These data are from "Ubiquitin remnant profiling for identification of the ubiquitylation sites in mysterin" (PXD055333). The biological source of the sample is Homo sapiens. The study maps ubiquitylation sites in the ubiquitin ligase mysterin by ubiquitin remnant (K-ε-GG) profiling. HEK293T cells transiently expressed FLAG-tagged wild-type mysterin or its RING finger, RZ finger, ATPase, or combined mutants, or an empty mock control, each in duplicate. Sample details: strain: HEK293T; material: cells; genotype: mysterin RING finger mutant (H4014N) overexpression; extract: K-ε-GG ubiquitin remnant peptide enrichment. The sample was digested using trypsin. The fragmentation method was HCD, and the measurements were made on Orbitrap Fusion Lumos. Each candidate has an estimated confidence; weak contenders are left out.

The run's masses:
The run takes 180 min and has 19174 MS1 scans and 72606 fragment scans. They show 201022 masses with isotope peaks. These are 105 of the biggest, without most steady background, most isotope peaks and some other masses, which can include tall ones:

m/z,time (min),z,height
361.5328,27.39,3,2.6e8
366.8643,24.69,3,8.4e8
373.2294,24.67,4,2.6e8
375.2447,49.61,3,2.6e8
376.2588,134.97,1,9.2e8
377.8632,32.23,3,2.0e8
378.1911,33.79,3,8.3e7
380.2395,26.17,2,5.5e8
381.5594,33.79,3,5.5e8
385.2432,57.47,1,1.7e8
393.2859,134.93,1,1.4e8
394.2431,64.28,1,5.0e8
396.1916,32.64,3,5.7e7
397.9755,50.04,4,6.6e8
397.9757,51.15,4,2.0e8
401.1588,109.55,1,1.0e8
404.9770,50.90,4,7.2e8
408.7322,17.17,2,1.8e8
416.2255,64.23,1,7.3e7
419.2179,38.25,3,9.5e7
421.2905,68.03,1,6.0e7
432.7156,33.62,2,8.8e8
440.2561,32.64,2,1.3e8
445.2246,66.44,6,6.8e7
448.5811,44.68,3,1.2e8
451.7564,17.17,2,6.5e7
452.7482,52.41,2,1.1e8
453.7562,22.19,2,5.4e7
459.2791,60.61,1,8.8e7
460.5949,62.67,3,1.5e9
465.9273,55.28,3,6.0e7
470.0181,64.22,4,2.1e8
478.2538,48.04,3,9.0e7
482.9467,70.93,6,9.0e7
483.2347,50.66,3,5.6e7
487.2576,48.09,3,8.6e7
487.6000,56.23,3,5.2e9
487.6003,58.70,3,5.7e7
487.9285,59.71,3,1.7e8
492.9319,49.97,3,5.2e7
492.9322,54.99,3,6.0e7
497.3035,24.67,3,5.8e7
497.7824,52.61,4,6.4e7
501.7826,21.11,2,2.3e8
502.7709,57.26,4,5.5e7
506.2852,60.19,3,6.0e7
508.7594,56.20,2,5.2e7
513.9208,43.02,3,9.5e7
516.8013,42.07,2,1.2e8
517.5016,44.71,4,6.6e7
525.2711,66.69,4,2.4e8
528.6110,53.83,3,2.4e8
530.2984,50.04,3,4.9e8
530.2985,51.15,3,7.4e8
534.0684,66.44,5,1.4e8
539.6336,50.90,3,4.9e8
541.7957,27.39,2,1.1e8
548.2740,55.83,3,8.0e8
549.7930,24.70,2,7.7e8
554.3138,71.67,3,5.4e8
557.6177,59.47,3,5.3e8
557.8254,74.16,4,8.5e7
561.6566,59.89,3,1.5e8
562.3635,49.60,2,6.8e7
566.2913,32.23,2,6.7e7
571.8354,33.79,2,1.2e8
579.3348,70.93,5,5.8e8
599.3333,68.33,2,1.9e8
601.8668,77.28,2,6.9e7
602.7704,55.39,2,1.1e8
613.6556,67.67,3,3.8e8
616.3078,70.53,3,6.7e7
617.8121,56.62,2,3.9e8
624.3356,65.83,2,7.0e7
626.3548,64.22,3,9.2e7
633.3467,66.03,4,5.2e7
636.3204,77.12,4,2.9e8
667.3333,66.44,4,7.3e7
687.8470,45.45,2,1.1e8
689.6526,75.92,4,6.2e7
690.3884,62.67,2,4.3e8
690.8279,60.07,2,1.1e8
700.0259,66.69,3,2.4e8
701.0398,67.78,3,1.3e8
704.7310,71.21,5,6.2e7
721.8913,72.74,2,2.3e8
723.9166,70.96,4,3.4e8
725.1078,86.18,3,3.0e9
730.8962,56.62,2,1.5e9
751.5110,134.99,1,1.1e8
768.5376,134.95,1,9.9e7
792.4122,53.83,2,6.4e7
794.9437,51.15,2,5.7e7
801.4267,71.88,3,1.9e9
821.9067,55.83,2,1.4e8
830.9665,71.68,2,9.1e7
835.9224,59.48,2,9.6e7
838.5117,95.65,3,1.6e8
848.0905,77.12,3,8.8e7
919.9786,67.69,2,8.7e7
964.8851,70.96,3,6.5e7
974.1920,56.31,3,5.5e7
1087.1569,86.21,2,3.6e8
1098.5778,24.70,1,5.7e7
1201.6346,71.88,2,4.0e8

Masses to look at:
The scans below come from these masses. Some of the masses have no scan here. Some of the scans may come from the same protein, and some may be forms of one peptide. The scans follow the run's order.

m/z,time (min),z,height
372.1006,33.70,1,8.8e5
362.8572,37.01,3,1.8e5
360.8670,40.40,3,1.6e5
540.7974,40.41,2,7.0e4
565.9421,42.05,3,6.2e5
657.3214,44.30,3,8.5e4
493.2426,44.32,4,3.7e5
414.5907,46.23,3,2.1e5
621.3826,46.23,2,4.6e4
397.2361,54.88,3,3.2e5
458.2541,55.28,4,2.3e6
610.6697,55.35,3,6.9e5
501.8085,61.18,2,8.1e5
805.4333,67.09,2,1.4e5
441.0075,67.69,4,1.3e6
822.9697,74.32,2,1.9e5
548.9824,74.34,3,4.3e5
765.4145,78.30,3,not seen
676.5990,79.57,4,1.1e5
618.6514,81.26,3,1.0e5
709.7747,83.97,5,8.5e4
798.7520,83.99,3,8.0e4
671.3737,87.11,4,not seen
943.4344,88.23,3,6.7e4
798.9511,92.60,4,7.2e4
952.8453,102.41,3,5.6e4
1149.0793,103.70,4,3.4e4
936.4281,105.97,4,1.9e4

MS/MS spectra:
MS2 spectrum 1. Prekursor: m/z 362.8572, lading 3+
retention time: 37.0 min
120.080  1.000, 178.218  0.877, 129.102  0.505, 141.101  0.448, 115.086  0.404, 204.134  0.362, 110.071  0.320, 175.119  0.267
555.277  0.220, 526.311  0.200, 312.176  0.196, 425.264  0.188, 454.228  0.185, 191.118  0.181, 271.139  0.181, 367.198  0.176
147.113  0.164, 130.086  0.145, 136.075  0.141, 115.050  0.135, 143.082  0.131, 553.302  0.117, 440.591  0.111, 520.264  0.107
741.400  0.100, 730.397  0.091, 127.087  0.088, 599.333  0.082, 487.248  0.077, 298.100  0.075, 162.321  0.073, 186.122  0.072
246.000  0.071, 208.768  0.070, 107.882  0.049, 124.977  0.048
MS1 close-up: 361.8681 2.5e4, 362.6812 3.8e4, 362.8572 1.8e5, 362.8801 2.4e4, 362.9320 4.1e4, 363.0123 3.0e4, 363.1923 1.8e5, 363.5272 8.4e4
Match: AAFK(gg)TSYGK
Confidence in the match: probable
From: Annexin A7 (ANXA7, P20073)
Labelled peaks:
m/z 115.09: a2
m/z 120.08: imm F
m/z 129.10: y1-H2O
m/z 130.09: y1-NH3
m/z 136.08: imm Y
m/z 143.08: b2
m/z 147.11: y1
m/z 186.12: y2-H2O
m/z 204.13: y2
m/z 367.20: y3
m/z 454.23: y4
m/z 555.28: y5

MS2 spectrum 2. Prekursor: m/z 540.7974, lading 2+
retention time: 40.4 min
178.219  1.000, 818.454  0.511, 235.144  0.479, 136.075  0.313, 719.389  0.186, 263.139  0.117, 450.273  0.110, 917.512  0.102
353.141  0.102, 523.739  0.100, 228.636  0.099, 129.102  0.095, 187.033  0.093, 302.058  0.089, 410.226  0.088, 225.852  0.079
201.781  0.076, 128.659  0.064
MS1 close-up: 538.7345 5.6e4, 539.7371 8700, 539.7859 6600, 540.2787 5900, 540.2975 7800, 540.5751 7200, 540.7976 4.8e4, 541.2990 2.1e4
Match: YVVC(cam)K(gg)GLK
Confidence in the match: probable
From: Cap-specific mRNA (nucleoside-2'-O-)-methyltransferase 1 (CMTR1, Q8N1G2)
Labelled peaks:
m/z 129.10: y1-H2O
m/z 136.08: imm Y
m/z 235.14: a2
m/z 263.14: b2
m/z 719.39: y5
m/z 818.45: y6
m/z 917.51: y7

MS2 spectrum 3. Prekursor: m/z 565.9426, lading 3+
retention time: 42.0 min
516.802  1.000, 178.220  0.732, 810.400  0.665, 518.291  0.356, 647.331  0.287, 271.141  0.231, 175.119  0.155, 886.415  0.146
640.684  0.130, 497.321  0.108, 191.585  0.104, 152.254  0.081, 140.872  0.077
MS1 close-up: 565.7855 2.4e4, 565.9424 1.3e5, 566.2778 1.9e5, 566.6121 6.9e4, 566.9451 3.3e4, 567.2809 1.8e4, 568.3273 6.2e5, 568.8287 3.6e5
Match: VK(gg)AC(cam)QGQYETIER
Confidence in the match: probable
From: TBC1 domain family member 10A (TBC1D10A, Q9BXI6)
Labelled peaks:
m/z 175.12: y1
m/z 518.29: y4
m/z 647.33: y5
m/z 810.40: y6
m/z 886.42: b7

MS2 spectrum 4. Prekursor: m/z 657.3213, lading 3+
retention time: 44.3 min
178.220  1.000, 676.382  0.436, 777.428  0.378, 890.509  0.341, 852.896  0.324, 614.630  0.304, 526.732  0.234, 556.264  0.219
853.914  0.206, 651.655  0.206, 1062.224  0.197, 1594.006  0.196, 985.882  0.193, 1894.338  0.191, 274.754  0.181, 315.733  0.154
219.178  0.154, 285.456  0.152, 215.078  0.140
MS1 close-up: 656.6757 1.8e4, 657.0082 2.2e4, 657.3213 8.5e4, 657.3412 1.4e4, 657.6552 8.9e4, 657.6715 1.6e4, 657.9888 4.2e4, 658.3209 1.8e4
Match: KHNNC(cam)MASHLTPAVYAR
Confidence in the match: probable
From: Creatine kinase U-type, mitochondrial (CKMT1A, P12532)
Labelled peaks:
m/z 651.66: prec-NH3(3+)
m/z 676.38: y6
m/z 777.43: y7
m/z 852.90: y15(2+)
m/z 853.91: b15-H2O(2+)
m/z 890.51: y8

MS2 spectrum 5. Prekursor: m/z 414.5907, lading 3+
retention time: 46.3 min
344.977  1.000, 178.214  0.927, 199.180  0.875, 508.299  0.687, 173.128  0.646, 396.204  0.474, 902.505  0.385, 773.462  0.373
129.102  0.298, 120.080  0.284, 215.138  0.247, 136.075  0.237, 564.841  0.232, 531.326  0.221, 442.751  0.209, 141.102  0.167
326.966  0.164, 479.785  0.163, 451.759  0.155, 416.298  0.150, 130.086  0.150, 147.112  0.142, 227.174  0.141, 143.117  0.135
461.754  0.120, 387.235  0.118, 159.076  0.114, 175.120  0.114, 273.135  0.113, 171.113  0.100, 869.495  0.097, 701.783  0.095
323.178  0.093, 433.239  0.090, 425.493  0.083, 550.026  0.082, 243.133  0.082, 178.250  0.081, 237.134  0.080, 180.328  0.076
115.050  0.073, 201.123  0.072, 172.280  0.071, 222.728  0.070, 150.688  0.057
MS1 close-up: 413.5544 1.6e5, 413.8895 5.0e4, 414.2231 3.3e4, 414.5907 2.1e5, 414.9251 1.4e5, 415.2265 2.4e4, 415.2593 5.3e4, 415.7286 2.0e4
Match: LLLEK(gg)DRLK
Confidence in the match: secure
From: Isoform 2 of Myomegalin (PDE4DIP, Q5VU43-2) (or a close relative)
Labelled peaks:
m/z 129.10: y1-H2O
m/z 130.09: y1-NH3
m/z 147.11: y1
m/z 199.18: a2
m/z 227.17: b2
m/z 387.24: y5(2+)
m/z 416.30: y3
m/z 442.75: y6-H2O(2+)
m/z 451.76: y6(2+)
m/z 508.30: y7(2+)
m/z 531.33: y4
m/z 564.84: y8(2+)
m/z 773.46: y5
m/z 902.51: y6

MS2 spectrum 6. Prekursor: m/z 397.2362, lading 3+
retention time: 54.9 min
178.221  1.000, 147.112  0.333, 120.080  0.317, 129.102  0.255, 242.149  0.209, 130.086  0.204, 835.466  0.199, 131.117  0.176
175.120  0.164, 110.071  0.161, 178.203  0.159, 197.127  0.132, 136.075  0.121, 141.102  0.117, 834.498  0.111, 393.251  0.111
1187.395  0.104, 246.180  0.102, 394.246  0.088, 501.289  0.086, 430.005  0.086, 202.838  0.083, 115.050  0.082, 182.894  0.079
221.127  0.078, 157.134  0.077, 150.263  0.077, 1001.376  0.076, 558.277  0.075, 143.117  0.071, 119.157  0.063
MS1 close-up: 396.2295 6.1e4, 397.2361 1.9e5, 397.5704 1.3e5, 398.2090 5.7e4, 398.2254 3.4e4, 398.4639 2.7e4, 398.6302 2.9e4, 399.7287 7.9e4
Match: IQLAEK(gg)FVK
Confidence in the match: secure
From: Cap-specific mRNA (nucleoside-2'-O-)-methyltransferase 1 (CMTR1, Q8N1G2)
Labelled peaks:
m/z 120.08: imm F
m/z 129.10: y1-H2O
m/z 130.09: y1-NH3
m/z 147.11: y1
m/z 197.13: y3(2+)
m/z 242.15: b2
m/z 246.18: y2
m/z 393.25: y3
m/z 835.47: y6

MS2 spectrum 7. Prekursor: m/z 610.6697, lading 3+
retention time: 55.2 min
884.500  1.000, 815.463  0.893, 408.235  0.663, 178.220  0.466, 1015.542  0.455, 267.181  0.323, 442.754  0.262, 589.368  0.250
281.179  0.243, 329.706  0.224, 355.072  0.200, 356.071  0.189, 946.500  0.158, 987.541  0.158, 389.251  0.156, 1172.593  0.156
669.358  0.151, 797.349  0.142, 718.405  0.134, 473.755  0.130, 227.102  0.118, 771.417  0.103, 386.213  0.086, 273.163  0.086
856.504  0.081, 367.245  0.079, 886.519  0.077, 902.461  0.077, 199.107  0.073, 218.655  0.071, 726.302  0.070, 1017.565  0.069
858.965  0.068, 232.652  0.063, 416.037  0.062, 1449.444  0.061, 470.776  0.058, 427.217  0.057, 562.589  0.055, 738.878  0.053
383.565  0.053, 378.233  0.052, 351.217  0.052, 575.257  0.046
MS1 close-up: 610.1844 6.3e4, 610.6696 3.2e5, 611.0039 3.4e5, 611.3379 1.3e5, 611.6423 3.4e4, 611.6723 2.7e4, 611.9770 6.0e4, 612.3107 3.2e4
Match: LPRPPPPEMPESLK(gg)K
Confidence in the match: probable
Other candidates: LPRPPPPEMPESLKK(gg), outside chance
The site of the modification is ambiguous.
From: Solute carrier family 25 member 3 (SLC25A3, Q00325)
Labelled peaks, taking the likeliest candidate:
m/z 199.11: internal-PE-CO
m/z 227.10: internal-PE
m/z 232.65: b4(2+)
m/z 281.18: b5(2+)
m/z 329.71: b6(2+)
m/z 351.22: internal-PRP
m/z 367.25: b3
m/z 378.23: b7(2+)
m/z 389.25: y2
m/z 408.24: y6(2+)
m/z 427.22: internal-PESL
m/z 442.75: b8(2+)
m/z 473.76: y7(2+)
m/z 589.37: y4
m/z 669.36: internal-PESLK(gg)
m/z 718.41: y5
m/z 815.46: y6
m/z 856.50: a8
m/z 858.97: y14(2+)
m/z 884.50: b8
m/z 946.50: y7
m/z 987.54: a9
m/z 1015.54: b9
m/z 1172.59: y9

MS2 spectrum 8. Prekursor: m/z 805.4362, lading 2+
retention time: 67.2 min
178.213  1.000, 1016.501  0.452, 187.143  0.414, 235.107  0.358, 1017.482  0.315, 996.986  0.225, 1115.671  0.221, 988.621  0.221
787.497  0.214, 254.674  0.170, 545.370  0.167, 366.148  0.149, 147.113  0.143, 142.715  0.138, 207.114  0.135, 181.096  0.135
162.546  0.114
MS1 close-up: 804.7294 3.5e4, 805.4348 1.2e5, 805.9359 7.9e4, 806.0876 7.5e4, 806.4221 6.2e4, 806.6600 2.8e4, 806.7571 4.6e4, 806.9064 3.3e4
Match: YAMEQSIK(gg)SVLVK
Confidence in the match: secure
From: Poly(U)-binding-splicing factor PUF60 (PUF60, Q9UHX1)
Labelled peaks:
m/z 147.11: y1
m/z 207.11: a2
m/z 235.11: b2
m/z 366.15: b3
m/z 545.37: y5
m/z 787.50: y6
m/z 1115.67: y9

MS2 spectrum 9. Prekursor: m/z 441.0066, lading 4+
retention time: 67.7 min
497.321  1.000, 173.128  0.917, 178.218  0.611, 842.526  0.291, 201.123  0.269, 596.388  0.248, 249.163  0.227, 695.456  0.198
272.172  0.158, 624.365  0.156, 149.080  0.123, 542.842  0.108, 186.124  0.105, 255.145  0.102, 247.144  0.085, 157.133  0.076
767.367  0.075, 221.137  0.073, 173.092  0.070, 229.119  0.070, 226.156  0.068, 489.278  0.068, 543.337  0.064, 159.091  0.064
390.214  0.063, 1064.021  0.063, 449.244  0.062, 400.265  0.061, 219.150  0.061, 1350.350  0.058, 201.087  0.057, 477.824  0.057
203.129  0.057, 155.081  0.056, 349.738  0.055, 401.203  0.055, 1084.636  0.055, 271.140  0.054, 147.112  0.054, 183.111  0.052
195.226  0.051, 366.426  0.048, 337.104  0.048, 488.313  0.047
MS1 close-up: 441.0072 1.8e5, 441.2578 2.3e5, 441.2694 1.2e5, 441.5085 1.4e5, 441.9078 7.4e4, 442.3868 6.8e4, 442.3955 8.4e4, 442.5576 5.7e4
Match: TVEALYK(gg)FVVPKPR
Confidence in the match: secure
From: Solute carrier family 25 member 3 (SLC25A3, Q00325)
Labelled peaks:
m/z 173.09: internal-EA-CO
m/z 173.13: a2
m/z 183.11: b2-H2O
m/z 201.09: internal-EA
m/z 201.12: b2
m/z 219.15: internal-FV-CO
m/z 226.16: internal-PK
m/z 229.12: internal-VE
m/z 247.14: internal-FV
m/z 249.16: y4(2+)
m/z 255.15: y2-NH3
m/z 272.17: y2
m/z 390.21: internal-K(gg)F
m/z 400.27: y3
m/z 401.20: b4
m/z 489.28: internal-K(gg)FV
m/z 497.32: y4
m/z 596.39: y5
m/z 624.37: y9(2+)
m/z 695.46: y6
m/z 842.53: y7

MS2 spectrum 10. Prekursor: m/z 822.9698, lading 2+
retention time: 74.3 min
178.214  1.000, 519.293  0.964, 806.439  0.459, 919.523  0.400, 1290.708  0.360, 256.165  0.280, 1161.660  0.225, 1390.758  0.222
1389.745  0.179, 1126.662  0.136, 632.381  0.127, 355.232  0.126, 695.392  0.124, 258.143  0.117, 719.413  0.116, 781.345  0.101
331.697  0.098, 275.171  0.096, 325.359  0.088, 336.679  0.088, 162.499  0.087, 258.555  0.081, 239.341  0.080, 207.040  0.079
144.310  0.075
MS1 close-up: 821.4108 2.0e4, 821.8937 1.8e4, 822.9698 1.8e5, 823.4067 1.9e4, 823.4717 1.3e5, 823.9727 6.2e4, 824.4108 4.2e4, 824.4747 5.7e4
Match: AAIVEK(gg)LSSLPFQK
Confidence in the match: secure
From: Nuclear transport factor 2 (NUTF2, P61970)
Labelled peaks:
m/z 256.17: b3
m/z 258.14: y2-NH3
m/z 275.17: y2
m/z 355.23: b4
m/z 519.29: y4
m/z 632.38: y5
m/z 695.39: y11(2+)
m/z 719.41: y6
m/z 806.44: y7
m/z 919.52: y8
m/z 1126.66: b10
m/z 1161.66: y9
m/z 1290.71: y10

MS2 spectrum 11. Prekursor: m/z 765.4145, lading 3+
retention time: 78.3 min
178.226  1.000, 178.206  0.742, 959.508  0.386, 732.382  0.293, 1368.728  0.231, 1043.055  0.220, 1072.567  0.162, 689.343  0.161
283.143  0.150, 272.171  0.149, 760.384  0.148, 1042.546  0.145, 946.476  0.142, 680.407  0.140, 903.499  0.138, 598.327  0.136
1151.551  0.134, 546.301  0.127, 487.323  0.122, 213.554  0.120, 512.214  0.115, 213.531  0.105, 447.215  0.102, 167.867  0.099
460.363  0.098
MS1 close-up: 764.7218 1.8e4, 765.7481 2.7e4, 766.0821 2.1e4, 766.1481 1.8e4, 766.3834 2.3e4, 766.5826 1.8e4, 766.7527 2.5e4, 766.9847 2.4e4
Match: IPPAIK(gg)SANSELGGIWSVGQR
Confidence in the match: uncertain
From: COP9 signalosome complex subunit 8 (COPS8, Q99627), if the peptide is right
Labelled peaks:
m/z 546.30: y5
m/z 732.38: y6
m/z 959.51: y9
m/z 1042.55: y19(2+)
m/z 1043.06: y19(2+)+i

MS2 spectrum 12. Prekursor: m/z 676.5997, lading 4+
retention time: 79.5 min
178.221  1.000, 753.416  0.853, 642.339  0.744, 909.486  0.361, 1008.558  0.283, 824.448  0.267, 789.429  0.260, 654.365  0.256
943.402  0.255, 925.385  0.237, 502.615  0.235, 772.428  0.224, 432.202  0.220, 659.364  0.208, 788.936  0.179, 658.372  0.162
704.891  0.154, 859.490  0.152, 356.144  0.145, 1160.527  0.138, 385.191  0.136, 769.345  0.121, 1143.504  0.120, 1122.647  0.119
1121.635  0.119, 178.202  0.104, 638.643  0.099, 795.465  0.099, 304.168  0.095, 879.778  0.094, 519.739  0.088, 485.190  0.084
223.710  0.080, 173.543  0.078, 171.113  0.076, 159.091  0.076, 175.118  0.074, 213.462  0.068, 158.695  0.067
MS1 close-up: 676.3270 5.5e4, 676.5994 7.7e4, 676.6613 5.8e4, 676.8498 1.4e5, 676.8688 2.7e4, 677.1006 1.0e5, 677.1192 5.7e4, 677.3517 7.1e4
Match: EK(gg)PEEESLAAPTWLVHLQQVER
Confidence in the match: secure
From: Protein transport protein Sec16A (SEC16A, O15027)
Labelled peaks:
m/z 159.09: imm W
m/z 175.12: y1
m/z 356.14: internal-PEE
m/z 485.19: internal-PEEE
m/z 502.62: y12(3+)
m/z 519.74: b8-H2O(2+)
m/z 654.37: y10(2+)
m/z 704.89: y11(2+)
m/z 753.42: y12(2+)
m/z 772.43: y6
m/z 788.94: y13(2+)
m/z 824.45: y14(2+)
m/z 909.49: y7
m/z 925.39: b7-H2O
m/z 943.40: b7
m/z 1008.56: y8
m/z 1121.64: y9
m/z 1122.65: y9+i

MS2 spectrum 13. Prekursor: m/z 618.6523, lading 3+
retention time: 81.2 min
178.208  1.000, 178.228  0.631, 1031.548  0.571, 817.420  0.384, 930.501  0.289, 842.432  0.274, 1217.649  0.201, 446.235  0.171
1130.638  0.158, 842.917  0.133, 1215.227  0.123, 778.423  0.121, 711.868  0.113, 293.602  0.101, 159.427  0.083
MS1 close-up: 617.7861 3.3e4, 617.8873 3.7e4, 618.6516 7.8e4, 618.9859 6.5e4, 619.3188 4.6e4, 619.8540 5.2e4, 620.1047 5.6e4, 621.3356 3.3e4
Match: GIFN(deam)GFSVTLK(gg)EDGVR
Confidence in the match: probable
From: Solute carrier family 25 member 3 (SLC25A3, Q00325)
Labelled peaks:
m/z 446.24: y4
m/z 817.42: y6
m/z 842.43: y14(2+)
m/z 930.50: y7
m/z 1031.55: y8
m/z 1130.64: y9
m/z 1217.65: y10

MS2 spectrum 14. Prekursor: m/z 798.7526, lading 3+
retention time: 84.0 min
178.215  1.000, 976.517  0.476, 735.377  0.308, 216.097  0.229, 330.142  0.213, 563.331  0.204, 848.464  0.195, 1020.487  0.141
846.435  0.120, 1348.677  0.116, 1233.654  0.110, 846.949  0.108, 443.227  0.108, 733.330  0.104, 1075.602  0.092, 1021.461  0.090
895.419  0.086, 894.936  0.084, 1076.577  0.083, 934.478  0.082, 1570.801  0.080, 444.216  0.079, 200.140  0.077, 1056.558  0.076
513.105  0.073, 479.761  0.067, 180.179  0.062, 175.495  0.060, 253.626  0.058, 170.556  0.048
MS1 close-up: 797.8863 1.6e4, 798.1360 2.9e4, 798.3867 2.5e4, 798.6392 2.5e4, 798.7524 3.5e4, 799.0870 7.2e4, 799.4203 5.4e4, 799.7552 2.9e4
Match: SQNIFLTK(gg)DGTVQLGDFGIAR
Confidence in the match: secure
From: Serine/threonine-protein kinase Nek1 (NEK1, Q96PY6)
Labelled peaks:
m/z 216.10: b2
m/z 330.14: b3
m/z 443.23: b4
m/z 479.76: y9-H2O(2+)
m/z 563.33: y5
m/z 735.38: y7
m/z 846.44: y15(2+)
m/z 848.46: y8
m/z 976.52: y9
m/z 1075.60: y10
m/z 1233.65: y12
m/z 1348.68: y13

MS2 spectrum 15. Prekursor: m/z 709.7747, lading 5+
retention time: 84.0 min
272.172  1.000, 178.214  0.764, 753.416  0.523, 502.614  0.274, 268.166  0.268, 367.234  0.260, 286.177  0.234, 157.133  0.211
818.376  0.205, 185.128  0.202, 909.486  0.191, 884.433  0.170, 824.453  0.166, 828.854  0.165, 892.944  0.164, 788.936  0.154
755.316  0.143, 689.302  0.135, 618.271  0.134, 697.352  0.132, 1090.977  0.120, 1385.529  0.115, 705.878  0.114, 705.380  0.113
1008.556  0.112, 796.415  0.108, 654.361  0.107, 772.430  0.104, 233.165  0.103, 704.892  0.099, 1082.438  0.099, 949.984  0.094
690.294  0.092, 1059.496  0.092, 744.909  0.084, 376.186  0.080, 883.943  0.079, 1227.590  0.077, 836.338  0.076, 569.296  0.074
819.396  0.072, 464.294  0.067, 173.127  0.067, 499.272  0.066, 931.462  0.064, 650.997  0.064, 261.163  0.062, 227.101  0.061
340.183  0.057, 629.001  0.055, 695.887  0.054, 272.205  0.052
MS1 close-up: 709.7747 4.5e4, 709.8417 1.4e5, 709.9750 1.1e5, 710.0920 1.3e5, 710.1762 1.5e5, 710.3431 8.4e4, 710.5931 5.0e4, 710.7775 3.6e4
Match: LFDPQLK(gg)EKPEEESLAAPTWLVHLQQVER
Confidence in the match: uncertain
Other candidates: LFDPQLKEK(gg)PEEESLAAPTWLVHLQQVER, uncertain
The site of the modification is ambiguous.
From: Protein transport protein Sec16A (SEC16A, O15027)
Labelled peaks, taking the likeliest candidate:
m/z 233.17: a2
m/z 261.16: b2
m/z 376.19: b3
m/z 502.61: y12(3+)
m/z 654.36: y10(2+)
m/z 695.89: y11-H2O(2+)
m/z 697.35: b6-NH3
m/z 704.89: y11(2+)
m/z 744.91: y12-NH3(2+)
m/z 753.42: y12(2+)
m/z 772.43: y6
m/z 788.94: y13(2+)
m/z 824.45: y14(2+)
m/z 883.94: b14-H2O(2+)
m/z 884.43: b14-NH3(2+)
m/z 892.94: b14(2+)
m/z 909.49: y7
m/z 1008.56: y8

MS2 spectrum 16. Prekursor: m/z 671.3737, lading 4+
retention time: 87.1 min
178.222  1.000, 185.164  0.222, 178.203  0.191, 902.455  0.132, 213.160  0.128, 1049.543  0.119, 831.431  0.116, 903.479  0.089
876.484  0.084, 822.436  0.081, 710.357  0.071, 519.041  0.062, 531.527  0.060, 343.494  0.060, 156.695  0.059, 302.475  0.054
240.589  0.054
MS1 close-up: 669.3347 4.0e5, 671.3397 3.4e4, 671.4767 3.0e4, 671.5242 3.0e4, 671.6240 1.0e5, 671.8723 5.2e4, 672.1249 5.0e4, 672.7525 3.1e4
Match: LVLIGSNHSLPFLK(gg)FATNEAIQR
Confidence in the match: uncertain
From: Protein transport protein Sec16A (SEC16A, O15027), if the peptide is right
Labelled peaks:
m/z 185.16: a2
m/z 213.16: b2
m/z 831.43: y7
m/z 902.46: y8
m/z 1049.54: y9

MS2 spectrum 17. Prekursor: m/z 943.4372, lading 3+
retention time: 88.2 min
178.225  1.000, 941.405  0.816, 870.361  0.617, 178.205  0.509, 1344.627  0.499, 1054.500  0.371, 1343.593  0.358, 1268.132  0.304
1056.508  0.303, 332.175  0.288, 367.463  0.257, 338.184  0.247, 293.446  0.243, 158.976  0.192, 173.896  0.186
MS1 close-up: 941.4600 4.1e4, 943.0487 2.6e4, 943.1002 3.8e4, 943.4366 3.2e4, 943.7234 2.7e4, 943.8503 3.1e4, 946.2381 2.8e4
Match: QMFAQMYQK(gg)TLGTMIAGDTSGDYR selected as M+1
Confidence in the match: uncertain
From: Annexin A7 (ANXA7, P20073), if the peptide is right
Labelled peaks:
m/z 338.18: y2
m/z 870.36: y8
m/z 941.41: y9
m/z 1343.59: y13

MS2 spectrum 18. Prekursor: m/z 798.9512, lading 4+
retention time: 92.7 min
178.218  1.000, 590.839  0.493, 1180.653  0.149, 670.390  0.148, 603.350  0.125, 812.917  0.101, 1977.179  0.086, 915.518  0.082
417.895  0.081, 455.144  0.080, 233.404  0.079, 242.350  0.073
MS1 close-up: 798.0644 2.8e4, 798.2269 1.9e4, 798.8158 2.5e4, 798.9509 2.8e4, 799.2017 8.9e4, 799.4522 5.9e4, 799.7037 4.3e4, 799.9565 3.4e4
Match: VGK(gg)AVTPPMPLLTPATPGGLPPAAAVAAAAATAK
Confidence in the match: uncertain
From: Poly(U)-binding-splicing factor PUF60 (PUF60, Q9UHX1), if the peptide is right
Labelled peaks:
m/z 590.84: y14(2+)
m/z 603.35: y7
m/z 670.39: b6
m/z 915.52: y11
m/z 1180.65: y14

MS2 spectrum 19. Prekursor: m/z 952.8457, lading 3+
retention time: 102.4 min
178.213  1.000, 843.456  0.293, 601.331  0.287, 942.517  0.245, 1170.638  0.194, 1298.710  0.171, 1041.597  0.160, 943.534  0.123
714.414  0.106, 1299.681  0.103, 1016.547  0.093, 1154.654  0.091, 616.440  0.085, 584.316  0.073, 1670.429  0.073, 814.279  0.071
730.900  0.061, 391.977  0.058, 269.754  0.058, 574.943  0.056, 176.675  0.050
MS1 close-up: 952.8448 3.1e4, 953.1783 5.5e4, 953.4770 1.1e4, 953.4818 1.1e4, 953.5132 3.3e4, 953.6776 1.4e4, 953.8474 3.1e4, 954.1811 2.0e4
Match: SLSPK(gg)IMQEAFLVQEVVELPVTER
Confidence in the match: probable
From: TBC1 domain family member 10A (TBC1D10A, Q9BXI6)
Labelled peaks:
m/z 601.33: y5
m/z 714.41: y6
m/z 843.46: y7
m/z 942.52: y8
m/z 1041.60: y9
m/z 1170.64: y10
m/z 1298.71: y11

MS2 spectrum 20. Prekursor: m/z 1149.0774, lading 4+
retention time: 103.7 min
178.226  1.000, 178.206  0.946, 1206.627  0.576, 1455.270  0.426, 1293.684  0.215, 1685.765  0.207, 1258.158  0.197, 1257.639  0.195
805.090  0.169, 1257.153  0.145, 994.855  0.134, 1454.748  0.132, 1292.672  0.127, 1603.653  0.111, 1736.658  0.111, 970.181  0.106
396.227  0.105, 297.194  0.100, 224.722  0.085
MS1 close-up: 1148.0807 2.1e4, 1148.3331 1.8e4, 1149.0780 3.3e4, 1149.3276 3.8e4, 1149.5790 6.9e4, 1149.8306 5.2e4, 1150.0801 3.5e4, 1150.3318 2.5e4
Match: K(gg)LLDQC(cam)ENQELEAPGGIATPPVYGQLLALYLLHNDMNNAR
Confidence in the match: uncertain
From: COP9 signalosome complex subunit 8 (COPS8, Q99627), if the peptide is right
Labelled peaks:
m/z 396.23: internal-PGGIA
m/z 970.18: y27(3+)
m/z 1206.63: y21(2+)
m/z 1257.15: y22(2+)
m/z 1292.67: y23(2+)
m/z 1454.75: y27(2+)
m/z 1685.77: b13

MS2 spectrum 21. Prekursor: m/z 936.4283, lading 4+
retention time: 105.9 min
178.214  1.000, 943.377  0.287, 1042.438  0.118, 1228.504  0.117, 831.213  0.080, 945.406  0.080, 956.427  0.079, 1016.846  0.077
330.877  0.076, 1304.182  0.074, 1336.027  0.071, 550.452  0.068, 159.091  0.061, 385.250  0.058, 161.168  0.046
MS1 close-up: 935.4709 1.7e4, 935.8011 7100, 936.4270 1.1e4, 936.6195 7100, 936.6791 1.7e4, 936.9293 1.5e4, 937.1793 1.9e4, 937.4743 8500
Match: ADEDPIMGFHQMFLLK(gg)NINDAWVC(cam)TNDMFR
Confidence in the match: uncertain
From: Nuclear transport factor 2 (NUTF2, P61970), if the peptide is right
Labelled peaks:
m/z 159.09: imm W
m/z 943.38: y7
m/z 1042.44: y8
m/z 1228.50: y9

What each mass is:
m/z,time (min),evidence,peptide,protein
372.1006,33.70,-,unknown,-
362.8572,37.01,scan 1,AAFK(gg)TSYGK,ANXA7
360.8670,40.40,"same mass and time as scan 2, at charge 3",YVVC(cam)K(gg)GLK,CMTR1
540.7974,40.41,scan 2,YVVC(cam)K(gg)GLK,CMTR1
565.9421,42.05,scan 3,VK(gg)AC(cam)QGQYETIER,TBC1D10A
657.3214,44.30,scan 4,KHNNC(cam)MASHLTPAVYAR,CKMT1A
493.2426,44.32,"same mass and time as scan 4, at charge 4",KHNNC(cam)MASHLTPAVYAR,CKMT1A
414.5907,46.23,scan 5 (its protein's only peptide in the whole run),LLLEK(gg)DRLK,PDE4DIP (or a close relative) (rests on one peptide)
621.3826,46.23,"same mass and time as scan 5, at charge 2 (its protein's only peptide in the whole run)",LLLEK(gg)DRLK,PDE4DIP (or a close relative) (rests on one peptide)
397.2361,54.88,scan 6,IQLAEK(gg)FVK,CMTR1
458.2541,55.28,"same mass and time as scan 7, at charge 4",LPRPPPPEMPESLK(gg)K (site uncertain),SLC25A3
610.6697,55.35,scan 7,LPRPPPPEMPESLK(gg)K (site uncertain),SLC25A3
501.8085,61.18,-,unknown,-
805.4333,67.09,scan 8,YAMEQSIK(gg)SVLVK,PUF60
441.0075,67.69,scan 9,TVEALYK(gg)FVVPKPR,SLC25A3
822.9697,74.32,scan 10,AAIVEK(gg)LSSLPFQK,NUTF2
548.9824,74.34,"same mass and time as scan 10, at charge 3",AAIVEK(gg)LSSLPFQK,NUTF2
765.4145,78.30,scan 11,IPPAIK(gg)SANSELGGIWSVGQR (uncertain),"COPS8, if the peptide is right"
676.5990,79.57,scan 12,EK(gg)PEEESLAAPTWLVHLQQVER,SEC16A
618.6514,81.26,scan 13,GIFN(deam)GFSVTLK(gg)EDGVR,SLC25A3
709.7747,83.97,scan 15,LFDPQLK(gg)EKPEEESLAAPTWLVHLQQVER (site uncertain),SEC16A
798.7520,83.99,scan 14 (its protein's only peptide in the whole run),SQNIFLTK(gg)DGTVQLGDFGIAR,NEK1 (rests on one peptide)
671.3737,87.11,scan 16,LVLIGSNHSLPFLK(gg)FATNEAIQR (uncertain),"SEC16A, if the peptide is right"
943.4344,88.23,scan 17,QMFAQMYQK(gg)TLGTMIAGDTSGDYR selected as M+1 (uncertain),"ANXA7, if the peptide is right"
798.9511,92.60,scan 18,VGK(gg)AVTPPMPLLTPATPGGLPPAAAVAAAAATAK (uncertain),"PUF60, if the peptide is right"
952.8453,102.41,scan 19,SLSPK(gg)IMQEAFLVQEVVELPVTER,TBC1D10A
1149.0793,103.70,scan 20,K(gg)LLDQC(cam)ENQELEAPGGIATPPVYGQLLALYLLHNDMNNAR (uncertain),"COPS8, if the peptide is right"
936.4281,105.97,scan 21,ADEDPIMGFHQMFLLK(gg)NINDAWVC(cam)TNDMFR (uncertain),"NUTF2, if the peptide is right"

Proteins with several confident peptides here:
- Scans 2 and 6: 2 peptides of Cap-specific mRNA (nucleoside-2'-O-)-methyltransferase 1 (CMTR1, Q8N1G2). These scans cover residues 443-450 and 680-688 of its 835 residues.
- Scans 3 and 19: 2 peptides of TBC1 domain family member 10A (TBC1D10A, Q9BXI6). These scans cover residues 321-333 and 336-359 of its 508 residues.
- Scans 7, 9 and 13: 3 peptides of Solute carrier family 25 member 3 (SLC25A3, Q00325). These scans cover residues 102-117, 241-254 and 342-356 of its 362 residues.
- Scans 12 and 15: 2 peptides of Protein transport protein Sec16A (SEC16A, O15027). These scans cover residues 1857-1885 of its 2357 residues. Scan 16 may belong here too.